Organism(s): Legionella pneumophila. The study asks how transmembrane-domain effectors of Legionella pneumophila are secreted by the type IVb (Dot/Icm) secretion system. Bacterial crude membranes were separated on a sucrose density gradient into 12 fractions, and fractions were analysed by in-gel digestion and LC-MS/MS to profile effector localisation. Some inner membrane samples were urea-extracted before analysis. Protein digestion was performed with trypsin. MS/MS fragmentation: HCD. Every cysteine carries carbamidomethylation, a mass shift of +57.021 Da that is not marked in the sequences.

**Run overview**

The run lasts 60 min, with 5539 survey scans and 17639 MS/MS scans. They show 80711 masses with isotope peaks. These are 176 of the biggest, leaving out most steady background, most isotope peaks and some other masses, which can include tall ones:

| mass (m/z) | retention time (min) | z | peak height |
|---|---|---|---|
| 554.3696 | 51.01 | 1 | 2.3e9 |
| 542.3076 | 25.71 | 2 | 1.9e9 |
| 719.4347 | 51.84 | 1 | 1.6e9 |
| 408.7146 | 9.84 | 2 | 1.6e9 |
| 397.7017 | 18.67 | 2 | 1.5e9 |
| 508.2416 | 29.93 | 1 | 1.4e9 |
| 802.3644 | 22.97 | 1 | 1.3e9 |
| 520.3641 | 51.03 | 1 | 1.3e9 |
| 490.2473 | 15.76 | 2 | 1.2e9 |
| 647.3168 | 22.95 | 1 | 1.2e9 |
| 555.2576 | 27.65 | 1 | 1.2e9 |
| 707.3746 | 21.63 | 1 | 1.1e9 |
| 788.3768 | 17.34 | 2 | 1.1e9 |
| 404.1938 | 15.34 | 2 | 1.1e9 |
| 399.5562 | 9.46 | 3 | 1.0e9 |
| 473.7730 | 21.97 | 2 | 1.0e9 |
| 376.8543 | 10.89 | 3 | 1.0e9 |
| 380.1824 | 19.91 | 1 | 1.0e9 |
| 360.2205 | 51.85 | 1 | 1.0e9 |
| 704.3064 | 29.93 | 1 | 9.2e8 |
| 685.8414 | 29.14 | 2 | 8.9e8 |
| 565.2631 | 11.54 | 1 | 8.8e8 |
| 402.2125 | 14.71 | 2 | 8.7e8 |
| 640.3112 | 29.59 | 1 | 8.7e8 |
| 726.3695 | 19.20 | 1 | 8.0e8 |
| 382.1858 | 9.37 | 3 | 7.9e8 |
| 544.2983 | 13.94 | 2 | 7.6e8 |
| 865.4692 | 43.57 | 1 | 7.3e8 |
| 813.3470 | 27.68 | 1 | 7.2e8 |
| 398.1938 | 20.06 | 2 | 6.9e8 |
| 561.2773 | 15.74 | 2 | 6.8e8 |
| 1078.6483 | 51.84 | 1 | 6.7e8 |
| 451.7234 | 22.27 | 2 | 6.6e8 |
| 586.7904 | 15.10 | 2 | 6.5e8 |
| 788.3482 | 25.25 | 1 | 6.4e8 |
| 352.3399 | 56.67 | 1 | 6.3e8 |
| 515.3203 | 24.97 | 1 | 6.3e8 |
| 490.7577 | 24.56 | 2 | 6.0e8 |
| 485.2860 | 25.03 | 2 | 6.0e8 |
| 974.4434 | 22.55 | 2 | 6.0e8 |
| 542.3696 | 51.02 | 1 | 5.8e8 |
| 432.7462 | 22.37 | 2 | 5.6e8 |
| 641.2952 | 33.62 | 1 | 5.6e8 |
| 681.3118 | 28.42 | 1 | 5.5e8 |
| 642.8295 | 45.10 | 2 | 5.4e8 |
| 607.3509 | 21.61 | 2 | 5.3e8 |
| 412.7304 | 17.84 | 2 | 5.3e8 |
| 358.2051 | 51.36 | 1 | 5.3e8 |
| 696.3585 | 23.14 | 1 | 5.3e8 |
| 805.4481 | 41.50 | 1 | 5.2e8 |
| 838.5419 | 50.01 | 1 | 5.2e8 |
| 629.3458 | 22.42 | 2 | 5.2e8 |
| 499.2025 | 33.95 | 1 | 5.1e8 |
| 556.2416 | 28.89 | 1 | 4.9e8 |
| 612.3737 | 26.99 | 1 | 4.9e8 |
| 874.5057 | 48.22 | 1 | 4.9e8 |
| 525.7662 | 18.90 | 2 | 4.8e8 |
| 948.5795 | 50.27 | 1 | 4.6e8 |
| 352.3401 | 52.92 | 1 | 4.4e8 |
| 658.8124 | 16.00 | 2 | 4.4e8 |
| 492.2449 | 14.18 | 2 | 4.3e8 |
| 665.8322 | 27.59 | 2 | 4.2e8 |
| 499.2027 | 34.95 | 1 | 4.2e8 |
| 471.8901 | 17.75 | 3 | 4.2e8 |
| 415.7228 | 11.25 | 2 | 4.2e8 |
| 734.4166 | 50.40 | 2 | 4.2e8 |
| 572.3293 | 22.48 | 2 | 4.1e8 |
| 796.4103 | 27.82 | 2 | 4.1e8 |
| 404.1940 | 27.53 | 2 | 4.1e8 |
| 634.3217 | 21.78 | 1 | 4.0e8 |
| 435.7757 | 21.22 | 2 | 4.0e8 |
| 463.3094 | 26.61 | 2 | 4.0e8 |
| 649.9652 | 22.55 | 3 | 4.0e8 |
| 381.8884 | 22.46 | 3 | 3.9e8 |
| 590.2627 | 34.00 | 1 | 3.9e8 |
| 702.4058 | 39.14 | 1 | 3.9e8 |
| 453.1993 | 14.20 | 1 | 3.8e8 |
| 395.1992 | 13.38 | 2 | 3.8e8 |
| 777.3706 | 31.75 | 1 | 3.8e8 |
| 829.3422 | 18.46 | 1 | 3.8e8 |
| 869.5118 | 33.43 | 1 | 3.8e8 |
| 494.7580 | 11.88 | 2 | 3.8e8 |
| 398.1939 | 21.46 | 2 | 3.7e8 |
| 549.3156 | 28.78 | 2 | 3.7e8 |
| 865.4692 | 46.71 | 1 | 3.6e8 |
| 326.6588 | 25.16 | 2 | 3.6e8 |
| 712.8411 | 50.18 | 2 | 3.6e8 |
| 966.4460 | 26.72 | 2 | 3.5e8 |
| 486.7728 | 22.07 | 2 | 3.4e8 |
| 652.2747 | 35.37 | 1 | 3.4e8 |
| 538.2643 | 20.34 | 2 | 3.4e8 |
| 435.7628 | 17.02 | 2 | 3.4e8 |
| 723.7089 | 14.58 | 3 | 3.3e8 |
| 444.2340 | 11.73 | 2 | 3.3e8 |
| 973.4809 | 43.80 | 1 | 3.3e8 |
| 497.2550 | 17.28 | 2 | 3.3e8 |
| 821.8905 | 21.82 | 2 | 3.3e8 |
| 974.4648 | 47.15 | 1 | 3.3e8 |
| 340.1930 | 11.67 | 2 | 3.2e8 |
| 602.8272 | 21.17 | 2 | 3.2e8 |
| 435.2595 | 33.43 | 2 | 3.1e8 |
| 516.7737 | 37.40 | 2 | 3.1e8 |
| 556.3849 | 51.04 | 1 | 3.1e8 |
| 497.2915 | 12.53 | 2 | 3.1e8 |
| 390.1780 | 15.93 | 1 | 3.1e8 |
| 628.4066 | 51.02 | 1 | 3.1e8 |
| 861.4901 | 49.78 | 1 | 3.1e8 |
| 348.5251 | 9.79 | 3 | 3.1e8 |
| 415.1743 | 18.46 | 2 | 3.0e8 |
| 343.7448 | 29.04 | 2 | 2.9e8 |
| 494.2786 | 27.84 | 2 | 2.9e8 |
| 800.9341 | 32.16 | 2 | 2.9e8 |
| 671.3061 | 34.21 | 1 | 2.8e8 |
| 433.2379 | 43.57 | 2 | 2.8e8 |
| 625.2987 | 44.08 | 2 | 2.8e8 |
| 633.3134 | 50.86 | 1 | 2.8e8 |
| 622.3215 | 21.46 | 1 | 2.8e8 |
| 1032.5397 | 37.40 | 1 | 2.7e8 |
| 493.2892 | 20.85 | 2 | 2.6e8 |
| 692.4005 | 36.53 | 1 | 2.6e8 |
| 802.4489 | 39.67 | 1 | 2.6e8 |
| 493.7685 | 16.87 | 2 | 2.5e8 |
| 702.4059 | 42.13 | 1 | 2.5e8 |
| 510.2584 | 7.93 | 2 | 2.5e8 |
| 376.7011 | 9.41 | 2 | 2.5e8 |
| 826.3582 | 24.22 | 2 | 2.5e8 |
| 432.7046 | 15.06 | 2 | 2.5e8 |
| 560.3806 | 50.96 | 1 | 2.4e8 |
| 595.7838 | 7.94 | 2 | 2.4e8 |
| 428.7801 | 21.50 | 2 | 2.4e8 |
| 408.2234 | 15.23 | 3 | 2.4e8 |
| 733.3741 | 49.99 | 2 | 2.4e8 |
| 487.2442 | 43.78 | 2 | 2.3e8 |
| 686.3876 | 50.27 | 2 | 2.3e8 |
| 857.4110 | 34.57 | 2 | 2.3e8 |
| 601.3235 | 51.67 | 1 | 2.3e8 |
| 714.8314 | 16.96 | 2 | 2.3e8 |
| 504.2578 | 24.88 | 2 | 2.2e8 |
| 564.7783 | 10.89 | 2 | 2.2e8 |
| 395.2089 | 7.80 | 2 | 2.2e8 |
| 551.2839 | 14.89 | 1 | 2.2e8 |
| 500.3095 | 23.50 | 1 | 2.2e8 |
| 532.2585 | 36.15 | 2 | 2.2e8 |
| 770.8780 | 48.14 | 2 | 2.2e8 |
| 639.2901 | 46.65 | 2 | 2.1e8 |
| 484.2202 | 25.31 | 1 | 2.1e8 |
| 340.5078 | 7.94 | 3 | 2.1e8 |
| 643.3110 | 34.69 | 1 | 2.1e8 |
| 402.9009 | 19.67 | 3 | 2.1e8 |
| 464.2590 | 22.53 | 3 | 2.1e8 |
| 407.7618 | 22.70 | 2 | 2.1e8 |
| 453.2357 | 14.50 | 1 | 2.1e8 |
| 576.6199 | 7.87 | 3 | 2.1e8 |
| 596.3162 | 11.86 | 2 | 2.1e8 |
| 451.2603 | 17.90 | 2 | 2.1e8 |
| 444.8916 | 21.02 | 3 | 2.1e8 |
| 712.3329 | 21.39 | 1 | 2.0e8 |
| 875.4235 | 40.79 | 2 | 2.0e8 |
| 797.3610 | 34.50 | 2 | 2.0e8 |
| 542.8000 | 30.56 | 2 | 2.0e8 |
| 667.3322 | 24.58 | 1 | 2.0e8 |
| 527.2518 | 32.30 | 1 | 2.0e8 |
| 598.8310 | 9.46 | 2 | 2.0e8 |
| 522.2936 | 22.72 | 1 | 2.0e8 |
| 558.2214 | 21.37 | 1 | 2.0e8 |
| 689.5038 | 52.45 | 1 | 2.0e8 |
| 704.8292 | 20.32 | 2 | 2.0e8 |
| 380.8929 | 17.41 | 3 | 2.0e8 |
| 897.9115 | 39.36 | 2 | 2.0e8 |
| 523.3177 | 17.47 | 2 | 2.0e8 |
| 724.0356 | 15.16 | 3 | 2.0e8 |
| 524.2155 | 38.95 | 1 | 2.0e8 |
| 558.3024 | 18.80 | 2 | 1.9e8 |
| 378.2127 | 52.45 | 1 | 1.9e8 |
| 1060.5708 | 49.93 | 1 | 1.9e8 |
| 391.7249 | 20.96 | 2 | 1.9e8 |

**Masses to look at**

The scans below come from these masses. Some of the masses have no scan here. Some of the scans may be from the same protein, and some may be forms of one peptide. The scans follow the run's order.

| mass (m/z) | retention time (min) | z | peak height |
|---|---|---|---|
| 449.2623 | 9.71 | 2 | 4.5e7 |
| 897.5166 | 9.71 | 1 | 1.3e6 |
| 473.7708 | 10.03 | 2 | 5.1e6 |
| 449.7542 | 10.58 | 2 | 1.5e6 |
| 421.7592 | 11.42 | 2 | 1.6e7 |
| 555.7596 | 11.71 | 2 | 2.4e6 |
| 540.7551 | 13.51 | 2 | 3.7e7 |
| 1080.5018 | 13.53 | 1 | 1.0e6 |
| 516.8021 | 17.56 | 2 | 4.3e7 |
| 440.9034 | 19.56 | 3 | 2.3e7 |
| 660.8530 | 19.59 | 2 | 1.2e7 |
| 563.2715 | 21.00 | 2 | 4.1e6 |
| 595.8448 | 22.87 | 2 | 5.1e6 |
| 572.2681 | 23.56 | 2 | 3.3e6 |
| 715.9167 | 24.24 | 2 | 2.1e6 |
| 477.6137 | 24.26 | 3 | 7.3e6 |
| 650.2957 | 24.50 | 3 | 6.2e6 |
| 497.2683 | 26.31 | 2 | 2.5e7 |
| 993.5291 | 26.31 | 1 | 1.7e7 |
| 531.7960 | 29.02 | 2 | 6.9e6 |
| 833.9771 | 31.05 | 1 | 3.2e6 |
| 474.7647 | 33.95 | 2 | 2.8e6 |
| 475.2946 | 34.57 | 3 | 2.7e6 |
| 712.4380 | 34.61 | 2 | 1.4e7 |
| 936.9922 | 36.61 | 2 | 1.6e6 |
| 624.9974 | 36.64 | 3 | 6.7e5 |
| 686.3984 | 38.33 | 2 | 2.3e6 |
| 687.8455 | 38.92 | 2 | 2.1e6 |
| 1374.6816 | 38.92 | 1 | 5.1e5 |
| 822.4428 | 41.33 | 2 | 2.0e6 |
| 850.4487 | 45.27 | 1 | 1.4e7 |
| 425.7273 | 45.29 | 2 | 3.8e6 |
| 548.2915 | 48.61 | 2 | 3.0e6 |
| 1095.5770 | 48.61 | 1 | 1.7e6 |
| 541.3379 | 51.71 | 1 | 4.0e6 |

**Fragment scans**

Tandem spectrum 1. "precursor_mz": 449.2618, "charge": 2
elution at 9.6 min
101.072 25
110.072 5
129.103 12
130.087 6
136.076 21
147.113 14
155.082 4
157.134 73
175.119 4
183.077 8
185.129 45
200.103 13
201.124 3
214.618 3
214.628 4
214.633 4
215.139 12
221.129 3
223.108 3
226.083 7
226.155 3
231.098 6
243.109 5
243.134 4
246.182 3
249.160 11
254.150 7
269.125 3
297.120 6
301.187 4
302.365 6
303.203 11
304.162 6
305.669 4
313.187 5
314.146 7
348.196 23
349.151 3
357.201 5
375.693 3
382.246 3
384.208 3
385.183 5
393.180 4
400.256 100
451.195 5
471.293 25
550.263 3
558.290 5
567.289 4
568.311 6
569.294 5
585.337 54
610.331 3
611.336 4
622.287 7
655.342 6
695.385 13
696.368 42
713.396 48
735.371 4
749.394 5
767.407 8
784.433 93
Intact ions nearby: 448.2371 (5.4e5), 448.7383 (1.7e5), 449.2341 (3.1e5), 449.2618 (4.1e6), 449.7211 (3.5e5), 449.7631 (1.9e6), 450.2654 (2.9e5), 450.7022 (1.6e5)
Proposed sequence: IAQNAPGVK (0.99)
From: BON domain-containing protein (O6C86_11120, A0AAN5T4S9)
Peaks accounted for: 147.113 is y1 +K; 246.182 is y2 +V; 303.203 is y3 +G; 400.256 is y4 +P; 471.293 is y5 +A; 585.337 is y6 +N; 713.396 is y7 +Q; 357.201 is y7++; 784.433 is y8 +A; 185.129 is b2 +IA; 313.187 is b3 +Q; 129.103 is y1-H2O; 130.087 is y1-NH3; 382.246 is y4-H2O; 568.311 is y6-NH3; 696.368 is y7-NH3; 767.407 is y8-NH3; 384.208 is y8-NH3++; 157.134 is a2; 155.082 is int(PG); 200.103 is int(AQ); 243.109 is int(QN); 254.150 is int(PGV); 314.146 is int(AQN); 385.183 is int(AQNA); 101.072 is immonium Q

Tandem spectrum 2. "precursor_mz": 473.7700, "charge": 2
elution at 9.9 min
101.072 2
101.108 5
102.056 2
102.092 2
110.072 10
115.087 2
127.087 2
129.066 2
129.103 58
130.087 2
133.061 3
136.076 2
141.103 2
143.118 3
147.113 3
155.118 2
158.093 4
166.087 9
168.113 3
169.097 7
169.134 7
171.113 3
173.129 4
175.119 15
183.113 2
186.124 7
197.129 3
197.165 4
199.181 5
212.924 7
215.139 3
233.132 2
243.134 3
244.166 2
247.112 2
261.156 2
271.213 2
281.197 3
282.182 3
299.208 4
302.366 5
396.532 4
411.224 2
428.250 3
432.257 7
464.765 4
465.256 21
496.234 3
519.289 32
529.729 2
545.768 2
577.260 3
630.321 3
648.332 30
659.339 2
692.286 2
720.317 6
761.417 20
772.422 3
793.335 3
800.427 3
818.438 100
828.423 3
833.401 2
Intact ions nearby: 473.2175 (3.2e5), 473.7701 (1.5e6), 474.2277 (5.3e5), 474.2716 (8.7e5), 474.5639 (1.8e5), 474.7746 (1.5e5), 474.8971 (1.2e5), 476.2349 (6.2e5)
Proposed sequence: KGLESGSIR (0.99)
From: BON domain-containing protein (O6C86_11120, A0AAN5T4S9)
Peaks accounted for: 175.119 is y1 +R; 432.257 is y4 +GSI; 519.289 is y5 +S; 648.332 is y6 +E; 761.417 is y7 +L; 818.438 is y8 +G; 186.124 is b2 +KG; 299.208 is b3 +L; 428.250 is b4 +E; 659.339 is b7 +SGS; 772.422 is b8 +I; 158.093 is y1-NH3; 630.321 is y6-H2O; 800.427 is y8-H2O; 168.113 is b2-H2O; 169.097 is b2-NH3; 281.197 is b3-H2O; 282.182 is b3-NH3; 411.224 is b4-NH3; 101.108 is a1; 271.213 is a3; 464.765 is prec-H2O++; 465.256 is prec-NH3++; 143.118 is int(GL-CO); 171.113 is int(GL); 215.139 is int(LE-CO); 243.134 is int(LE); 102.056 is immonium E

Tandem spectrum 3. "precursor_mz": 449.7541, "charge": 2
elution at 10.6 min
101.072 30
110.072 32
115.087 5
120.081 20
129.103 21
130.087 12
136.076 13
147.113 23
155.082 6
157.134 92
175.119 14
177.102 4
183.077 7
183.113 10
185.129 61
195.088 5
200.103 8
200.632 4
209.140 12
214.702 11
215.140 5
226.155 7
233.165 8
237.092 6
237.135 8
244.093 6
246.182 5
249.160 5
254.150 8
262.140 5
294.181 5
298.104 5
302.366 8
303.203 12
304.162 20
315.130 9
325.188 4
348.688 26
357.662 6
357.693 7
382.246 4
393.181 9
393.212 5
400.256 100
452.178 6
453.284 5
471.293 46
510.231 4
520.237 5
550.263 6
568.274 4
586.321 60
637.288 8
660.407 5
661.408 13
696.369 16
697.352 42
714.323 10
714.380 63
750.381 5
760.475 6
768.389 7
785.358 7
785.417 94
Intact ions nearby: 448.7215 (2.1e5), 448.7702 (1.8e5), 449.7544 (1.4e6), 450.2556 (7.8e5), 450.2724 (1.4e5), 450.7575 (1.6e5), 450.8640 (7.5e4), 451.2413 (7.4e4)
Relative to scan 1, this peptide measures about 0.98 Da heavier. The peaks in common include scan 1's b2, y1, y2, y3, y4 and y5. Shifted by that mass, divided by the ion's charge: scan 1's y6 to 586.321, y7 to 714.380, y7++ to 357.693, y8 to 785.417.
Proposed sequence: IAQN[+0.9840]APGVK (0.99)
From: BON domain-containing protein (O6C86_11120, A0AAN5T4S9)
Peaks accounted for: 147.113 is y1 +K; 246.182 is y2 +V; 303.203 is y3 +G; 400.256 is y4 +P; 200.632 is y4++; 471.293 is y5 +A; 586.321 is y6 +N[+0.9840]; 714.380 is y7 +Q; 357.693 is y7++; 785.417 is y8 +A; 393.212 is y8++; 185.129 is b2 +IA; 129.103 is y1-H2O; 130.087 is y1-NH3; 382.246 is y4-H2O; 697.352 is y7-NH3; 768.389 is y8-NH3; 157.134 is a2; 155.082 is int(PG); 200.103 is int(AQ); 244.093 is int(QN[+0.9840]); 254.150 is int(PGV); 315.130 is int(AQN[+0.9840]); 325.188 is int(APGV); 101.072 is immonium Q

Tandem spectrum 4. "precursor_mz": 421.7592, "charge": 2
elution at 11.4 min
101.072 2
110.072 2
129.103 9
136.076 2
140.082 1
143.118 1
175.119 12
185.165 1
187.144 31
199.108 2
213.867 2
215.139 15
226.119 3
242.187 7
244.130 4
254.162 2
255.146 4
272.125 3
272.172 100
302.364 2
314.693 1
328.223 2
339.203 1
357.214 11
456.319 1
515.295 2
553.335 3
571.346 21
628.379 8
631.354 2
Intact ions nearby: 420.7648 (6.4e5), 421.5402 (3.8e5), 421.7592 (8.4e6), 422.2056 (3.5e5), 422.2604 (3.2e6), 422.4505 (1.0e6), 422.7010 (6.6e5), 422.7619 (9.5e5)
Proposed sequence: TIIKDPR (0.98)
From: BON domain-containing protein (O6C86_11120, A0AAN5T4S9)
Peaks accounted for: 175.119 is y1 +R; 272.172 is y2 +P; 515.295 is y4 +KD; 628.379 is y5 +I; 314.693 is y5++; 215.139 is b2 +TI; 328.223 is b3 +I; 456.319 is b4 +K; 571.346 is b5 +D; 254.162 is y2-H2O; 255.146 is y2-NH3; 553.335 is b5-H2O; 187.144 is a2; 242.187 is int(IK); 244.130 is int(KD); 357.214 is int(IKD)

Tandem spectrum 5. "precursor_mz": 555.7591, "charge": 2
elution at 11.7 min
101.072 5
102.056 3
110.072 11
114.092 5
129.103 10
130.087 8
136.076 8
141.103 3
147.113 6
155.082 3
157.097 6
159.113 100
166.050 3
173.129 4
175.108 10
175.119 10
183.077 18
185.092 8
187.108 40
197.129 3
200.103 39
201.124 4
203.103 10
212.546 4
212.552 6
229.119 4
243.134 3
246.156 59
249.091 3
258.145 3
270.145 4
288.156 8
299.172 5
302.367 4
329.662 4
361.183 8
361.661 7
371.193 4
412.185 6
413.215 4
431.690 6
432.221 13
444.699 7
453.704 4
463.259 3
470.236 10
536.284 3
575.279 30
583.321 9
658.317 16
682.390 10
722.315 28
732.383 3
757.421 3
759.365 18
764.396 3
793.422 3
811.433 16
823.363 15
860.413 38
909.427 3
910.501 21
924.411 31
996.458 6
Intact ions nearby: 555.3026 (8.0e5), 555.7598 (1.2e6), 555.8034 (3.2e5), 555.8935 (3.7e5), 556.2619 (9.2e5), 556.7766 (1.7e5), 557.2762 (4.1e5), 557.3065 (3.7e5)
Proposed sequence: SVTTM[+15.9949]E[+14.0157]ADAR (0.90)
From: BON domain-containing protein (O6C86_11120, A0AAN5T4S9)
Peaks accounted for: 175.119 is y1 +R; 246.156 is y2 +A; 361.183 is y3 +D; 432.221 is y4 +A; 575.279 is y5 +E[+14.0157]; 722.315 is y6 +M[+15.9949]; 361.661 is y6++; 823.363 is y7 +T; 412.185 is y7++; 924.411 is y8 +T; 187.108 is b2 +SV; 288.156 is b3 +T; 658.317 is y6-CH4SO; 329.662 is y6-CH4SO++; 759.365 is y7-CH4SO; 860.413 is y8-CH4SO; 453.704 is y8-H2O++; 270.145 is b3-H2O; 371.193 is b4-H2O; 159.113 is a2; 173.129 is int(VT-CO); 175.108 is int(TT-CO); 185.092 is int(TT-H2O); 201.124 is int(VT); 203.103 is int(TT); 249.091 is int(TM[+15.9949])

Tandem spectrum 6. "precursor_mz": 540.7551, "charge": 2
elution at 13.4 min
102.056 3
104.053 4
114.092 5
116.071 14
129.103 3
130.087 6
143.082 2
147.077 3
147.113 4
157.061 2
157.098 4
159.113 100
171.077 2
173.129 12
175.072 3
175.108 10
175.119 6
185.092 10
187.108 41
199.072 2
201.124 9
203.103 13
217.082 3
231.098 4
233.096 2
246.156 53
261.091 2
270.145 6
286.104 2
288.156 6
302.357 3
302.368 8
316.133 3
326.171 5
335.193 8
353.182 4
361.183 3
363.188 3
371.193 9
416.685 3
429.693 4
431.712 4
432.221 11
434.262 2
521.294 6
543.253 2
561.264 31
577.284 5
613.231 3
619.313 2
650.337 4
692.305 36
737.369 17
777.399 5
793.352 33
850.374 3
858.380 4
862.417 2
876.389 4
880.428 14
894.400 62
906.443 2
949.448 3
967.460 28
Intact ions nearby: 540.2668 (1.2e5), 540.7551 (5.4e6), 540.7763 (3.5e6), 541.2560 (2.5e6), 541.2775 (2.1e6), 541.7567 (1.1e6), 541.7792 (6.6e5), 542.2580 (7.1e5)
Compared with scan 5, this peptide measures about 30.01 Da lighter. Recurring here: that scan's b2, b3, y1, y2, y3 and y4. Moved by the same mass: scan 5's y6 to 692.305, y7 to 793.352, y8 to 894.400.
Proposed sequence: SVTTMEADAR (0.99)
From: BON domain-containing protein (O6C86_11120, A0AAN5T4S9)
Peaks accounted for: 175.119 is y1 +R; 246.156 is y2 +A; 361.183 is y3 +D; 432.221 is y4 +A; 561.264 is y5 +E; 692.305 is y6 +M; 793.352 is y7 +T; 894.400 is y8 +T; 187.108 is b2 +SV; 288.156 is b3 +T; 543.253 is y5-H2O; 876.389 is y8-H2O; 270.145 is b3-H2O; 371.193 is b4-H2O; 159.113 is a2; 173.129 is int(VT-CO); 175.108 is int(TT-CO); 185.092 is int(TT-H2O); 201.124 is int(VT); 203.103 is int(TT); 233.096 is int(TM); 261.091 is int(ME); 102.056 is immonium E; 104.053 is immonium M

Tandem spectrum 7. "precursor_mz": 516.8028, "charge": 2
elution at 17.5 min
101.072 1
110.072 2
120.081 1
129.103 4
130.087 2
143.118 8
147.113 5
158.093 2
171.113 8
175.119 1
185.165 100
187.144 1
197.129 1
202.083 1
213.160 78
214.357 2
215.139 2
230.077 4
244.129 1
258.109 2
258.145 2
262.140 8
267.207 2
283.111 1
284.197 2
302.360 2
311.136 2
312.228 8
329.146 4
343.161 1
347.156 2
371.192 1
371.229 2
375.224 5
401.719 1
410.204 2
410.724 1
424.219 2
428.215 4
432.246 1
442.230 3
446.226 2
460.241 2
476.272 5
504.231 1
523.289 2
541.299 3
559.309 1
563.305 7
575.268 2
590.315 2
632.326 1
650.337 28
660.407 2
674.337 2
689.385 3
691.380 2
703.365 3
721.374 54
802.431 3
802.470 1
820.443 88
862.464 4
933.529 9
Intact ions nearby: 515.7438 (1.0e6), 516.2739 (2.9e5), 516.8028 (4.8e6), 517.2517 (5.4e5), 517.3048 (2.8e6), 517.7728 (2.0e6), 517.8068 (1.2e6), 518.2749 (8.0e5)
Proposed sequence: VLVASSTIDK (0.99)
From: Large ribosomal subunit protein uL18 (rplR, Q5ZYM7)
Peaks accounted for: 147.113 is y1 +K; 262.140 is y2 +D; 375.224 is y3 +I; 476.272 is y4 +T; 563.305 is y5 +S; 650.337 is y6 +S; 721.374 is y7 +A; 820.443 is y8 +V; 410.724 is y8++; 933.529 is y9 +L; 213.160 is b2 +VL; 312.228 is b3 +V; 129.103 is y1-H2O; 130.087 is y1-NH3; 244.129 is y2-H2O; 632.326 is y6-H2O; 703.365 is y7-H2O; 802.431 is y8-H2O; 401.719 is y8-H2O++; 185.165 is a2; 143.118 is int(VA-CO); 171.113 is int(VA); 187.144 is int(TI-CO); 197.129 is int(TI-H2O); 215.139 is int(TI); 258.145 is int(VAS); 284.197 is int(LVA); 347.156 is int(ASST); 371.229 is int(LVAS)

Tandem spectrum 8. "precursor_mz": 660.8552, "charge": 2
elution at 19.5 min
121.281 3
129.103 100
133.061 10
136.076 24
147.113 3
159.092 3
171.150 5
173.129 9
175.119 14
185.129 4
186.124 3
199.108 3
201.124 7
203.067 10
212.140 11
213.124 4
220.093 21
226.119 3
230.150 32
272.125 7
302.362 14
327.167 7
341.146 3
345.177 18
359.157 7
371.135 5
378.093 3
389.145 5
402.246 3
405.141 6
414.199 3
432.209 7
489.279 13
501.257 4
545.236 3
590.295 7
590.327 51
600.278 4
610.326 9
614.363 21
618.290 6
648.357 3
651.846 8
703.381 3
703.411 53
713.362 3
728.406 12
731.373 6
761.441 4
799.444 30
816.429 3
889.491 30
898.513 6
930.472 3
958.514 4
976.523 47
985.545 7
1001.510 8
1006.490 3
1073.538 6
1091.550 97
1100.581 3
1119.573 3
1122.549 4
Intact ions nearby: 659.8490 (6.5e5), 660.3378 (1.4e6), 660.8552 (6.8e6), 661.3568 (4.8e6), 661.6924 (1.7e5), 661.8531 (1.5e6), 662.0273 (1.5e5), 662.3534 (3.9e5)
Proposed sequence: TKDSWITSQVR (0.90)
From: BON domain-containing protein (O6C86_11120, A0AAN5T4S9)
Peaks accounted for: 175.119 is y1 +R; 402.246 is y3 +QV; 489.279 is y4 +S; 590.327 is y5 +T; 703.411 is y6 +I; 889.491 is y7 +W; 976.523 is y8 +S; 1091.550 is y9 +D; 610.326 is y10++ +K; 230.150 is b2 +TK; 345.177 is b3 +D; 432.209 is b4 +S; 618.290 is b5 +W; 731.373 is b6 +I; 958.514 is y8-H2O; 1073.538 is y9-H2O; 212.140 is b2-H2O; 213.124 is b2-NH3; 327.167 is b3-H2O; 414.199 is b4-H2O; 600.278 is b5-H2O; 713.362 is b6-H2O; 590.295 is a5; 703.381 is a6; 651.846 is prec-H2O++; 203.067 is int(DS); 371.135 is int(DSW-H2O); 389.145 is int(DSW); 159.092 is immonium W

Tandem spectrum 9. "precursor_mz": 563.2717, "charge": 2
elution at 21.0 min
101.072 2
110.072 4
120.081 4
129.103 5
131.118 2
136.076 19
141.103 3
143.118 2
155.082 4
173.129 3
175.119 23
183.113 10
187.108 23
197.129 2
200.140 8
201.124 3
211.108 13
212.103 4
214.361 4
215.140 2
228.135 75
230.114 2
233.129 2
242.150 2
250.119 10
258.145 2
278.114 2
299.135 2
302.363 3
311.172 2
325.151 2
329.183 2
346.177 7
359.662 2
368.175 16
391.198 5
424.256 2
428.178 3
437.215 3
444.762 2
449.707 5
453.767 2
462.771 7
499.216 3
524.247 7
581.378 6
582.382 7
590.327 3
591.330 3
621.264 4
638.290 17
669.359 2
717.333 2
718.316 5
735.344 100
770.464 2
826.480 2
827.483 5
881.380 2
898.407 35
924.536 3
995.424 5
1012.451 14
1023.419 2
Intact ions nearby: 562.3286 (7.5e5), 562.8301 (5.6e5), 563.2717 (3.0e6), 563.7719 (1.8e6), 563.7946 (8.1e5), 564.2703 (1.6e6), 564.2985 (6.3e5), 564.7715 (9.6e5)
Proposed sequence: INYPNSFDR (0.99)
From: Lipoprotein (lssA, Q83XL0)
Peaks accounted for: 175.119 is y1 +R; 437.215 is y3 +FD; 524.247 is y4 +S; 638.290 is y5 +N; 735.344 is y6 +P; 368.175 is y6++; 898.407 is y7 +Y; 449.707 is y7++; 1012.451 is y8 +N; 228.135 is b2 +IN; 391.198 is b3 +Y; 621.264 is y5-NH3; 717.333 is y6-H2O; 718.316 is y6-NH3; 359.662 is y6-NH3++; 881.380 is y7-NH3; 995.424 is y8-NH3; 211.108 is b2-NH3; 200.140 is a2; 212.103 is int(PN); 250.119 is int(NY-CO); 278.114 is int(NY); 299.135 is int(PNS); 120.081 is immonium F; 136.076 is immonium Y

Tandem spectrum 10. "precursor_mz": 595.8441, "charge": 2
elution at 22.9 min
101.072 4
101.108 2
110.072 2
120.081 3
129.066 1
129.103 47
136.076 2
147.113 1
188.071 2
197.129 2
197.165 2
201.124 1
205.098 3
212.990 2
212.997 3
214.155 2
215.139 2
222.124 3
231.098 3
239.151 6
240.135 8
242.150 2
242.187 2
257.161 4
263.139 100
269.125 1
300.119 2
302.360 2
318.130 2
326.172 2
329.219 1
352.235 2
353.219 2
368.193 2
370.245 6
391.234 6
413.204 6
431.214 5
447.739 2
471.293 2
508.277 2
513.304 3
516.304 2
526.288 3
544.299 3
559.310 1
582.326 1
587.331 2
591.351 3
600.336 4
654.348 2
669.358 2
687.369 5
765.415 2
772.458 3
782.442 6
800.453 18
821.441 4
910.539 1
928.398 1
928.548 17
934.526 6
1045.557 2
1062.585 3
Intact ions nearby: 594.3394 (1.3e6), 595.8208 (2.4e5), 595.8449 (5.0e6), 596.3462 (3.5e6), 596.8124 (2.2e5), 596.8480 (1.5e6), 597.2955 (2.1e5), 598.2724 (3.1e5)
Proposed sequence: none found

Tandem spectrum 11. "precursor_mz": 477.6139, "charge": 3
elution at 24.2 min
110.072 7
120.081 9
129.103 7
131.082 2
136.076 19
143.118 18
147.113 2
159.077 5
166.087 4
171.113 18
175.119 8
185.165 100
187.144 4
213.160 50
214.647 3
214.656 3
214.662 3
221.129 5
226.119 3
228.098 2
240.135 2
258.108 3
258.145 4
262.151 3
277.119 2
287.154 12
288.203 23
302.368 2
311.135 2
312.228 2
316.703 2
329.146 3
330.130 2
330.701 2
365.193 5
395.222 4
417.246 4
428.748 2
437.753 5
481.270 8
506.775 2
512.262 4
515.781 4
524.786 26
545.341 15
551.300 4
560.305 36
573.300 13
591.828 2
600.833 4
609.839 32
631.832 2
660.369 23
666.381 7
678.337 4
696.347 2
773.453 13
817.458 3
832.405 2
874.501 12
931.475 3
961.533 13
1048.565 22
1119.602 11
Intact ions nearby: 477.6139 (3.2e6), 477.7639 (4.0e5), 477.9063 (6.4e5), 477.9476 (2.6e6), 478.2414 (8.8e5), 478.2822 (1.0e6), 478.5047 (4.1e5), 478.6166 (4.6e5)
Relative to scan 7, this peptide measures about 398.23 Da heavier. Recurring here: that scan's b2 and b3. Moved by the same mass: scan 7's y1 to 545.341 (y4 here), y2 to 660.369 (y5 here), y3 to 773.453 (y6 here), y4 to 874.501 (y7 here), y5 to 961.533 (y8 here).
Proposed sequence: VLVASSTIDKELR (0.99)
From: Large ribosomal subunit protein uL18 (rplR, Q5ZYM7)
Peaks accounted for: 175.119 is y1 +R; 288.203 is y2 +L; 417.246 is y3 +E; 545.341 is y4 +K; 660.369 is y5 +D; 773.453 is y6 +I; 874.501 is y7 +T; 437.753 is y7++; 961.533 is y8 +S; 481.270 is y8++; 1048.565 is y9 +S; 524.786 is y9++; 1119.602 is y10 +A; 560.305 is y10++; 609.839 is y11++ +V; 666.381 is y12++ +L; 213.160 is b2 +VL; 312.228 is b3 +V; 428.748 is y7-H2O++; 515.781 is y9-H2O++; 551.300 is y10-H2O++; 600.833 is y11-H2O++; 185.165 is a2; 131.082 is int(AS-CO); 143.118 is int(VA-CO); 159.077 is int(AS); 171.113 is int(VA); 240.135 is int(KE-H2O); 258.145 is int(KE)

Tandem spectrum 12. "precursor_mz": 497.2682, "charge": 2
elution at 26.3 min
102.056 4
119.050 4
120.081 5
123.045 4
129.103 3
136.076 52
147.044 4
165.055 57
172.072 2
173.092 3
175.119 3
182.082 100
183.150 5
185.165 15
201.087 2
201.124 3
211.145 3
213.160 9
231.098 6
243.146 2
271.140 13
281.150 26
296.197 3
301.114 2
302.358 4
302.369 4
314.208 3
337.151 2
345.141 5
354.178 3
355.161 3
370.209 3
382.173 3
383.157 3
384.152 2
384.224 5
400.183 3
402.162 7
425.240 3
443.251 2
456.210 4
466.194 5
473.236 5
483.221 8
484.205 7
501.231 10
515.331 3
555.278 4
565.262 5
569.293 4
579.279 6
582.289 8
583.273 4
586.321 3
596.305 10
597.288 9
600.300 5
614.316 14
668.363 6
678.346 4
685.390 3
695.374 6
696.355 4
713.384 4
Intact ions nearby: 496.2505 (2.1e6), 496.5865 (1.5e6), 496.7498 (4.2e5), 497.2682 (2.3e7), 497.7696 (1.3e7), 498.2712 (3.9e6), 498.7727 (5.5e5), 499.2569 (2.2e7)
Proposed sequence: IVTENGVVY (0.99)
From: BON domain-containing protein (O6C86_11120, A0AAN5T4S9)
Peaks accounted for: 182.082 is y1 +Y; 281.150 is y2 +V; 213.160 is b2 +IV; 314.208 is b3 +T; 443.251 is b4 +E; 614.316 is b6 +NG; 713.384 is b7 +V; 296.197 is b3-H2O; 425.240 is b4-H2O; 596.305 is b6-H2O; 597.288 is b6-NH3; 695.374 is b7-H2O; 696.355 is b7-NH3; 185.165 is a2; 586.321 is a6; 685.390 is a7; 172.072 is int(NG); 201.124 is int(VT); 231.098 is int(TE); 271.140 is int(NGV); 301.114 is int(ENG); 345.141 is int(TEN); 370.209 is int(NGVV); 400.183 is int(ENGV); 402.162 is int(TENG); 102.056 is immonium E; 136.076 is immonium Y

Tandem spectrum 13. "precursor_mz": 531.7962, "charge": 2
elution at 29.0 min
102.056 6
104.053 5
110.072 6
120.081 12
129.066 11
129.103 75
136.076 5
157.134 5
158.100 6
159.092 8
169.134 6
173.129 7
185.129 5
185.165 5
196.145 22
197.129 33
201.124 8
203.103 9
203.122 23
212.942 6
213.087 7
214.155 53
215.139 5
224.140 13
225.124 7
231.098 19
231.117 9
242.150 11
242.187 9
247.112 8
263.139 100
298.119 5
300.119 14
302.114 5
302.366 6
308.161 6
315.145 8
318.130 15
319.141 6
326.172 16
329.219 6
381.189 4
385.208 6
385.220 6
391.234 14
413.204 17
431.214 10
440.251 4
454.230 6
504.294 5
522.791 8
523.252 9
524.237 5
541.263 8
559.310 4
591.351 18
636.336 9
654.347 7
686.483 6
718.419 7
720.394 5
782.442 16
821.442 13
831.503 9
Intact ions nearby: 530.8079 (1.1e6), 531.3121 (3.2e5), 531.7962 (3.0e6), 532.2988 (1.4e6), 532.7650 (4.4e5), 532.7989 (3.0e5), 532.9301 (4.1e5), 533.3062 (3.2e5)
Proposed sequence: QITESLKPF (0.99)
From: Lipoprotein (lssA, Q83XL0)
Peaks accounted for: 263.139 is y2 +PF; 391.234 is y3 +K; 591.351 is y5 +SL; 720.394 is y6 +E; 821.442 is y7 +T; 242.150 is b2 +QI; 224.140 is b2-H2O; 225.124 is b2-NH3; 326.172 is b3-NH3; 454.230 is b4-H2O; 541.263 is b5-H2O; 654.347 is b6-H2O; 782.442 is b7-H2O; 440.251 is b8-H2O++; 214.155 is a2; 522.791 is prec-H2O++; 300.119 is int(TES-H2O); 318.130 is int(TES); 329.219 is int(SLK); 431.214 is int(ITES); 102.056 is immonium E; 120.081 is immonium F

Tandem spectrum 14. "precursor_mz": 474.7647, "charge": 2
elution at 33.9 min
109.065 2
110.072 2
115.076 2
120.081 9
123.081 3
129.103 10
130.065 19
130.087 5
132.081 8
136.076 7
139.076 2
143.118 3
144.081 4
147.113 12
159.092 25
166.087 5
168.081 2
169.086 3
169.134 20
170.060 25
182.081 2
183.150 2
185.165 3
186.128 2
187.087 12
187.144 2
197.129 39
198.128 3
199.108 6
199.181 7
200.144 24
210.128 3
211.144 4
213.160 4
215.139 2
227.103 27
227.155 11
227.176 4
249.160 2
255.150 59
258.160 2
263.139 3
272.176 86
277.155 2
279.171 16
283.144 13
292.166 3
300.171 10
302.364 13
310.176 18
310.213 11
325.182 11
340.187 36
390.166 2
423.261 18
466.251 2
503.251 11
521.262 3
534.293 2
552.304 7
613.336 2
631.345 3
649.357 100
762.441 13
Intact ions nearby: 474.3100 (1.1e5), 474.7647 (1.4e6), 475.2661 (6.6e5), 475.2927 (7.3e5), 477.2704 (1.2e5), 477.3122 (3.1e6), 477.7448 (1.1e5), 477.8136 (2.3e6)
Proposed sequence: WLPELYK (0.99)
From: Lipoprotein (lssA, Q83XL0)
Peaks accounted for: 147.113 is y1 +K; 310.176 is y2 +Y; 423.261 is y3 +L; 552.304 is y4 +E; 649.357 is y5 +P; 325.182 is y5++; 762.441 is y6 +L; 300.171 is b2 +WL; 129.103 is y1-H2O; 130.087 is y1-NH3; 292.166 is y2-H2O; 534.293 is y4-H2O; 631.345 is y5-H2O; 272.176 is a2; 466.251 is prec-NH3++; 183.150 is int(LP-CO); 199.108 is int(PE-CO); 211.144 is int(LP); 227.103 is int(PE); 249.160 is int(LY-CO); 277.155 is int(LY); 340.187 is int(LPE); 503.251 is int(PELY); 136.076 is immonium Y; 159.092 is immonium W

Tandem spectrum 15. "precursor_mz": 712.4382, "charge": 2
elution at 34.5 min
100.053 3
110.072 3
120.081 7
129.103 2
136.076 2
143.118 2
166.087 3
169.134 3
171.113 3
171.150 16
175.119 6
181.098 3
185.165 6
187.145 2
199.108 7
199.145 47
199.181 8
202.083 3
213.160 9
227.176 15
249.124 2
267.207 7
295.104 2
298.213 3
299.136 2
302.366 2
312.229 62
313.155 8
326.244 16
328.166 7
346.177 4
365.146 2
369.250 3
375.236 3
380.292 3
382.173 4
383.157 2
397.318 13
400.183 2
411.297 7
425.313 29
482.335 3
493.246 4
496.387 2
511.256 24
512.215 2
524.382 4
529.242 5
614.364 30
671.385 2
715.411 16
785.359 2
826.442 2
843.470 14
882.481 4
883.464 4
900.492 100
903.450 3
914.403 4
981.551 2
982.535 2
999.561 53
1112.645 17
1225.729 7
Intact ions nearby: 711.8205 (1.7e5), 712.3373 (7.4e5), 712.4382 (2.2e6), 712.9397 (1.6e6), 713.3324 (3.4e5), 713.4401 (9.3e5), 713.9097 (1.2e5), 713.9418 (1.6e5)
Proposed sequence: VVLLVGQTPAASLR (0.99)
From: BON domain-containing protein (O6C86_11120, A0AAN5T4S9)
Peaks accounted for: 175.119 is y1 +R; 375.236 is y3 +SL; 614.364 is y6 +PAA; 715.411 is y7 +T; 843.470 is y8 +Q; 900.492 is y9 +G; 999.561 is y10 +V; 1112.645 is y11 +L; 1225.729 is y12 +L; 199.145 is b2 +VV; 312.229 is b3 +L; 425.313 is b4 +L; 524.382 is b5 +V; 826.442 is y8-NH3; 882.481 is y9-H2O; 883.464 is y9-NH3; 981.551 is y10-H2O; 982.535 is y10-NH3; 171.150 is a2; 397.318 is a4; 496.387 is a5; 171.113 is int(TP-CO); 181.098 is int(TP-H2O); 185.165 is int(VL-CO); 199.108 is int(TP); 199.181 is int(LL-CO); 213.160 is int(VL); 227.176 is int(LL); 326.244 is int(VLL)

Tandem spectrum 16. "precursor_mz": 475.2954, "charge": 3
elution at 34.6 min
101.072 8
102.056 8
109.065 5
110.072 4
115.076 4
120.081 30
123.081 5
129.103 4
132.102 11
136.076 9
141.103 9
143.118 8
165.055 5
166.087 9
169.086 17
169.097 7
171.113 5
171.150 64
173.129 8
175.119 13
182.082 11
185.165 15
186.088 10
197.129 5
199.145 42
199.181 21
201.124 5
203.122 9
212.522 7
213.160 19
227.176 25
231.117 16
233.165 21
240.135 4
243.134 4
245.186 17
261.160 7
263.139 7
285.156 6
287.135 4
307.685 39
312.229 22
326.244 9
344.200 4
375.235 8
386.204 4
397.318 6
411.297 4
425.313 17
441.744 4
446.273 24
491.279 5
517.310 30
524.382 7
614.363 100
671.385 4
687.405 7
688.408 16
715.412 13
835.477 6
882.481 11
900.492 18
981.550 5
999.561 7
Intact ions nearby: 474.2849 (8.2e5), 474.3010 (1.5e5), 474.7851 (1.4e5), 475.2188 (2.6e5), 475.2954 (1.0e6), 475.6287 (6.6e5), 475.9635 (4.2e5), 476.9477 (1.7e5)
Same neutral mass as scan 15, in a different charge state and at about the same time. Shared peaks include scan 15's b4, b5, y1, y3, y6, y7, y9 and y10.
Proposed sequence: VVLLVGQTPAASLR (0.99)
From: BON domain-containing protein (O6C86_11120, A0AAN5T4S9)
Peaks accounted for: 175.119 is y1 +R; 375.235 is y3 +SL; 446.273 is y4 +A; 517.310 is y5 +A; 614.363 is y6 +P; 307.685 is y6++; 715.412 is y7 +T; 900.492 is y9 +GQ; 999.561 is y10 +V; 199.145 is b2 +VV; 312.229 is b3 +L; 425.313 is b4 +L; 524.382 is b5 +V; 882.481 is y9-H2O; 441.744 is y9-H2O++; 981.550 is y10-H2O; 491.279 is y10-H2O++; 171.150 is a2; 397.318 is a4; 141.103 is int(PA-CO); 169.097 is int(PA); 173.129 is int(SL-CO); 185.165 is int(VL-CO); 186.088 is int(GQ); 199.181 is int(LL-CO); 201.124 is int(SL); 213.160 is int(VL); 227.176 is int(LL); 240.135 is int(PAA); 285.156 is int(VGQ); 287.135 is int(GQT); 326.244 is int(VLL); 386.204 is int(VGQT); 101.072 is immonium Q

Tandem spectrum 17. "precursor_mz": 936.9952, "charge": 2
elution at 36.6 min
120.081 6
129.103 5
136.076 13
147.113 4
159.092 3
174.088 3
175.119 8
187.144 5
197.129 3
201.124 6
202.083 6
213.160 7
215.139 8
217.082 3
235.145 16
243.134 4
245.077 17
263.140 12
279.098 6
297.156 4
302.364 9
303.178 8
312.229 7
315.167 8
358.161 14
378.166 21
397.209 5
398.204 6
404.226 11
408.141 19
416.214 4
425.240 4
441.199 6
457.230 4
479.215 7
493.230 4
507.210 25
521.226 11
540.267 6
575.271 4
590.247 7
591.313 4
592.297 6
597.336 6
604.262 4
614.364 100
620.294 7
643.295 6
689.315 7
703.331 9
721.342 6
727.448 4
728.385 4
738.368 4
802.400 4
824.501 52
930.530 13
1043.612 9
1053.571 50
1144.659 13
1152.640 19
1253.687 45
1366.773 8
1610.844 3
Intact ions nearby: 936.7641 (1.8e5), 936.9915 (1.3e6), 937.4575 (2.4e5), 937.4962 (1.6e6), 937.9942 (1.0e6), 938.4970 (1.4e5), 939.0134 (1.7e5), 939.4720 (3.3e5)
Proposed sequence: VYDEITVDNPIPLTQR (0.99)
From: BON domain-containing protein (O6C86_11120, A0AAN5T4S9)
Peaks accounted for: 175.119 is y1 +R; 303.178 is y2 +Q; 404.226 is y3 +T; 614.364 is y5 +PL; 727.448 is y6 +I; 824.501 is y7 +P; 1053.571 is y9 +DN; 1152.640 is y10 +V; 1253.687 is y11 +T; 1366.773 is y12 +I; 1610.844 is y14 +DE; 263.140 is b2 +VY; 378.166 is b3 +D; 507.210 is b4 +E; 620.294 is b5 +I; 721.342 is b6 +T; 597.336 is y5-NH3; 703.331 is b6-H2O; 802.400 is b7-H2O; 235.145 is a2; 479.215 is a4; 592.297 is a5; 187.144 is int(IT-CO); 197.129 is int(IT-H2O); 201.124 is int(TV); 215.139 is int(IT); 217.082 is int(DE-CO); 243.134 is int(EI); 245.077 is int(DE); 279.098 is int(YD); 358.161 is int(DEI); 408.141 is int(YDE); 521.226 is int(YDEI); 136.076 is immonium Y

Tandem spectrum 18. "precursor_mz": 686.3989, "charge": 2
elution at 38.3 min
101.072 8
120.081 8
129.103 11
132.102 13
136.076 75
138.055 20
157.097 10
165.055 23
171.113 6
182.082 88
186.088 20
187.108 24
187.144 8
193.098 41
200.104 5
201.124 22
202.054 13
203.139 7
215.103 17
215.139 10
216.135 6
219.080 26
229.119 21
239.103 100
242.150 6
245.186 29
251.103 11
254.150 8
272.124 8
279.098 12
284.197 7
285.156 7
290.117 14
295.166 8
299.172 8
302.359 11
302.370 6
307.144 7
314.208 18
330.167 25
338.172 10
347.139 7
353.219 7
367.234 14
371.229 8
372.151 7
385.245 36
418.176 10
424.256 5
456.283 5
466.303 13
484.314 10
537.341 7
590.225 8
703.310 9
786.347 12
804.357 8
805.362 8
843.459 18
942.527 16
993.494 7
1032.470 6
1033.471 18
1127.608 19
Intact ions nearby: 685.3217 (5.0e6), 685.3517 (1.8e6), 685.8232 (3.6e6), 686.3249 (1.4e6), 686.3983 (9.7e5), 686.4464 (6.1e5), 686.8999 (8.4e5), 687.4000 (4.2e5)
Proposed sequence: SKVEQASLVGQLL (0.70)
From: Large ribosomal subunit protein uL18 (rplR, Q5ZYM7), if the peptide is right
Peaks accounted for: 132.102 is y1 +L; 245.186 is y2 +L; 216.135 is b2 +SK; 843.459 is b8; 942.527 is b9 +V; 1127.608 is b11 +GQ; 101.072 is immonium Q

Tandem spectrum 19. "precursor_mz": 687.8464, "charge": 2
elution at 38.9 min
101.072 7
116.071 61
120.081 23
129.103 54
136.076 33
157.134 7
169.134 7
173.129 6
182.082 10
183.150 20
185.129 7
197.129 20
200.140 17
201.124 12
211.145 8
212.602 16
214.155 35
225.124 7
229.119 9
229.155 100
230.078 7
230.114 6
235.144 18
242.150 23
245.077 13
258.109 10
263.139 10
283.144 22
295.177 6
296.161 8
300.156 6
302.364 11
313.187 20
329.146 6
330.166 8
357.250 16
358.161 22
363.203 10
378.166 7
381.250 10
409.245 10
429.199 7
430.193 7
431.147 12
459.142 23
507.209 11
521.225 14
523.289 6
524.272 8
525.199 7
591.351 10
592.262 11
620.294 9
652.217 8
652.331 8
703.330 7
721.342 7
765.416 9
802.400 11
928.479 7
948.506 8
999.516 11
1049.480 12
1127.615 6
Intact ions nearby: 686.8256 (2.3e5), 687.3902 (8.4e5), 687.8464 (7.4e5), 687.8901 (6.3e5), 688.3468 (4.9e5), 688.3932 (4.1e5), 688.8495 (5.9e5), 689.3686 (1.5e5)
Relative to scan 17, this peptide measures about 498.30 Da lighter. The peaks in common include that scan's b2, b3, b4, b5 and b6. Moved by the same mass: scan 17's y5 to 116.071 (y1 here), y6 to 229.155 (y2 here).
Proposed sequence: VYDEITVDNPIP (0.99)
From: BON domain-containing protein (O6C86_11120, A0AAN5T4S9)
Peaks accounted for: 116.071 is y1 +P; 229.155 is y2 +I; 263.139 is b2 +VY; 378.166 is b3 +D; 507.209 is b4 +E; 620.294 is b5 +I; 721.342 is b6 +T; 1049.480 is b9 +VDN; 211.145 is y2-H2O; 703.330 is b6-H2O; 802.400 is b7-H2O; 235.144 is a2; 329.146 is int(VDN); 358.161 is int(DEI); 430.193 is int(TVDN); 521.225 is int(YDEI); 136.076 is immonium Y

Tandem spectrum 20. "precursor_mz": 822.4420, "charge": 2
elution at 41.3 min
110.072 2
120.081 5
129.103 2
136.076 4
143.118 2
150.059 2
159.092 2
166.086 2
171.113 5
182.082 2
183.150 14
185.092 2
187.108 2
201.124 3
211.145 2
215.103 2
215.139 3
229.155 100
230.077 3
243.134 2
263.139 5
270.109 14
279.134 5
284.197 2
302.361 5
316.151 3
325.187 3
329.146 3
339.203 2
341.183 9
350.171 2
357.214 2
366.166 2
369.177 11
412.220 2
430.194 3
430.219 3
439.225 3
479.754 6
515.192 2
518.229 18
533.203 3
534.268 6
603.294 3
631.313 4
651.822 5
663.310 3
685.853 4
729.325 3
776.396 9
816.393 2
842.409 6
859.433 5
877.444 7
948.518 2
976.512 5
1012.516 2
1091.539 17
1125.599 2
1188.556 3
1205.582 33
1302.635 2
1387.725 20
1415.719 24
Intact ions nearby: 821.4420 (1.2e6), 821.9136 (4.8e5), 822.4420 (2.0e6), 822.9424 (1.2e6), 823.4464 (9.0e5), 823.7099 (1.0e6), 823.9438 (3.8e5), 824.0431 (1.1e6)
Proposed sequence: RVYDEITVDNPIPL (0.99)
From: BON domain-containing protein (O6C86_11120, A0AAN5T4S9)
Peaks accounted for: 229.155 is y2 +PL; 534.268 is b4; 663.310 is b5 +E; 776.396 is b6 +I; 877.444 is b7 +T; 439.225 is b7++; 976.512 is b8 +V; 1091.539 is b9 +D; 1205.582 is b10 +N; 603.294 is b10++; 1302.635 is b11 +P; 651.822 is b11++; 1415.719 is b12 +I; 211.145 is y2-H2O; 859.433 is b7-H2O; 430.219 is b7-H2O++; 479.754 is b8-H2O++; 1188.556 is b10-NH3; 948.518 is a8; 1387.725 is a12; 187.108 is int(VD-CO); 201.124 is int(TV); 215.103 is int(VD); 215.139 is int(IT); 230.077 is int(DN); 243.134 is int(EI); 263.139 is int(VY); 316.151 is int(TVD); 325.187 is int(NPI); 329.146 is int(VDN); 430.194 is int(TVDN); 136.076 is immonium Y

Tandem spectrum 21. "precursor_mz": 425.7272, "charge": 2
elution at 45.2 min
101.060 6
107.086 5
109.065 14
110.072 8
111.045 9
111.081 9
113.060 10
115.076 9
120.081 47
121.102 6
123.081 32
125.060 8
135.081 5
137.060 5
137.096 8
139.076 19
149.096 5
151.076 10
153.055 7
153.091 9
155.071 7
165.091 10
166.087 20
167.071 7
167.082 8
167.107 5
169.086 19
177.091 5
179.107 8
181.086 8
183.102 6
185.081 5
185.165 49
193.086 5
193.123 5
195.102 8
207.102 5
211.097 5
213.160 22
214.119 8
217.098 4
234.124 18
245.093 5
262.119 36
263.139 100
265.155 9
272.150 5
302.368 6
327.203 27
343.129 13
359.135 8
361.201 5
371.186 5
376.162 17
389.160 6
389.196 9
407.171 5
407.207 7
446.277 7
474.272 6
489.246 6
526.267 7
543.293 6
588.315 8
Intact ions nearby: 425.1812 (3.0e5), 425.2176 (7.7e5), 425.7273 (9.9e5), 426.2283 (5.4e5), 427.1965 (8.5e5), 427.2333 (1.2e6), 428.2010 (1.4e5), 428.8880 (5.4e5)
Proposed sequence: LVNFNPF (0.95)
From: Lipoprotein (lssA, Q83XL0)
Peaks accounted for: 166.087 is y1 +F; 263.139 is y2 +P; 213.160 is b2 +LV; 327.203 is b3 +N; 474.272 is b4 +F; 588.315 is b5 +N; 185.165 is a2; 446.277 is a4; 376.162 is int(NFN); 120.081 is immonium F

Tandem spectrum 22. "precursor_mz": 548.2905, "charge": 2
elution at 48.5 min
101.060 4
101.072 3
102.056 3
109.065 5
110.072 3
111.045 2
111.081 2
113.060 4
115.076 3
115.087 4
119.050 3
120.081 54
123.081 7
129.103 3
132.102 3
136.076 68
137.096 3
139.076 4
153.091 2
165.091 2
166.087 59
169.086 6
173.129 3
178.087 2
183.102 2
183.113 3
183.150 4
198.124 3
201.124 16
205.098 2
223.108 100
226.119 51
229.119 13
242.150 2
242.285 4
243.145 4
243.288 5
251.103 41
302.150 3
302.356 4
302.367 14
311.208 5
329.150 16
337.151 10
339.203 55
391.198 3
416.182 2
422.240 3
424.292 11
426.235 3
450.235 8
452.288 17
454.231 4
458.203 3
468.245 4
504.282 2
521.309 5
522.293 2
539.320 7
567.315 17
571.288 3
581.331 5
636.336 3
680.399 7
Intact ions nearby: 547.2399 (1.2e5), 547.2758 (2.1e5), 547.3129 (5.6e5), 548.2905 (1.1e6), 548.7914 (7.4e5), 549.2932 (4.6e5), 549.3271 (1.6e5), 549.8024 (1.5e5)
Proposed sequence: VEPQLISYF (0.99)
From: Lipoprotein (lssA, Q83XL0)
Peaks accounted for: 166.087 is y1 +F; 329.150 is y2 +Y; 416.182 is y3 +S; 229.119 is b2 +VE; 454.231 is b4 +PQ; 567.315 is b5 +L; 680.399 is b6 +I; 201.124 is a2; 426.235 is a4; 539.320 is a5; 339.203 is int(PQL); 452.288 is int(PQLI); 468.245 is int(EPQL); 101.072 is immonium Q; 102.056 is immonium E; 120.081 is immonium F; 136.076 is immonium Y

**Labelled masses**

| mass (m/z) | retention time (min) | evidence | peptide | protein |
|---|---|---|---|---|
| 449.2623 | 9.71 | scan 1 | IAQNAPGVK | BON domain-containing protein (A0AAN5T4S9) |
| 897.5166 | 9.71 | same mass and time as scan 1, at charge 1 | IAQNAPGVK | BON domain-containing protein (A0AAN5T4S9) |
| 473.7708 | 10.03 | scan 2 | KGLESGSIR | BON domain-containing protein (A0AAN5T4S9) |
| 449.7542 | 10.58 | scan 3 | IAQN[+0.9840]APGVK | BON domain-containing protein (A0AAN5T4S9) |
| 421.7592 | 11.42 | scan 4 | TIIKDPR | BON domain-containing protein (A0AAN5T4S9) |
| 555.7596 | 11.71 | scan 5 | SVTTM[+15.9949]E[+14.0157]ADAR | BON domain-containing protein (A0AAN5T4S9) |
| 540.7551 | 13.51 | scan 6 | SVTTMEADAR | BON domain-containing protein (A0AAN5T4S9) |
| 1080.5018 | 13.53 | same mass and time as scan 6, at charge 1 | SVTTMEADAR | BON domain-containing protein (A0AAN5T4S9) |
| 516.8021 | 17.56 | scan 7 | VLVASSTIDK | rplR |
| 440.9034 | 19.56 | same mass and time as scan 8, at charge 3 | TKDSWITSQVR | BON domain-containing protein (A0AAN5T4S9) |
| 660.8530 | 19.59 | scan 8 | TKDSWITSQVR | BON domain-containing protein (A0AAN5T4S9) |
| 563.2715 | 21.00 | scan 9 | INYPNSFDR | lssA |
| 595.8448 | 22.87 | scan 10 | unassigned | - |
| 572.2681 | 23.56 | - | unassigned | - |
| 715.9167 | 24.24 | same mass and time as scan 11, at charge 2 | VLVASSTIDKELR | rplR |
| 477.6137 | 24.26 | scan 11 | VLVASSTIDKELR | rplR |
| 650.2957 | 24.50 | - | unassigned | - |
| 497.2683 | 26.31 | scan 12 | IVTENGVVY | BON domain-containing protein (A0AAN5T4S9) |
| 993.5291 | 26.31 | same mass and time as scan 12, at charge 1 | IVTENGVVY | BON domain-containing protein (A0AAN5T4S9) |
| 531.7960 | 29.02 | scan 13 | QITESLKPF | lssA |
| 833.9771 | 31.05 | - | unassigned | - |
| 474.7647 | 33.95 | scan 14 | WLPELYK | lssA |
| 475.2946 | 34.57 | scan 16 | VVLLVGQTPAASLR | BON domain-containing protein (A0AAN5T4S9) |
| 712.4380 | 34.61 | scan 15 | VVLLVGQTPAASLR | BON domain-containing protein (A0AAN5T4S9) |
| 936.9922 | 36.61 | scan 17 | VYDEITVDNPIPLTQR | BON domain-containing protein (A0AAN5T4S9) |
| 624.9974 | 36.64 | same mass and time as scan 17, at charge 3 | VYDEITVDNPIPLTQR | BON domain-containing protein (A0AAN5T4S9) |
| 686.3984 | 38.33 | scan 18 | SKVEQASLVGQLL (uncertain) | rplR, if the peptide is right |
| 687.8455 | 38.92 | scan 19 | VYDEITVDNPIP | BON domain-containing protein (A0AAN5T4S9) |
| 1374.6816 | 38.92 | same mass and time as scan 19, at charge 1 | VYDEITVDNPIP | BON domain-containing protein (A0AAN5T4S9) |
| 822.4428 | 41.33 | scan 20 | RVYDEITVDNPIPL | BON domain-containing protein (A0AAN5T4S9) |
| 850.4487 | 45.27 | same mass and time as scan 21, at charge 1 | LVNFNPF | lssA |
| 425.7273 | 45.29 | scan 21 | LVNFNPF | lssA |
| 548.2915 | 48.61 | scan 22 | VEPQLISYF | lssA |
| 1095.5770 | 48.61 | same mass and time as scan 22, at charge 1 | VEPQLISYF | lssA |
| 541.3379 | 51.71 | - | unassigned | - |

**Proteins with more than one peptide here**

- Scans 1, 2, 3, 4, 5, 6, 8, 12, 15, 16, 17, 19 and 20: 10 peptides of BON domain-containing protein (O6C86_11120, A0AAN5T4S9). These scans cover residues 40-49, 57-63, 77-90, 96-132 and 139-156 of its 190 residues.
- Scans 7 and 11: 2 peptides of Large ribosomal subunit protein uL18 (rplR, Q5ZYM7). These scans cover residues 49-61 of its 119 residues. Scan 18 may belong here too.
- Scans 9, 13, 14, 21 and 22: 5 peptides of Lipoprotein (lssA, Q83XL0). These scans cover residues 50-58, 125-131, 140-148 and 221-236 of its 243 residues.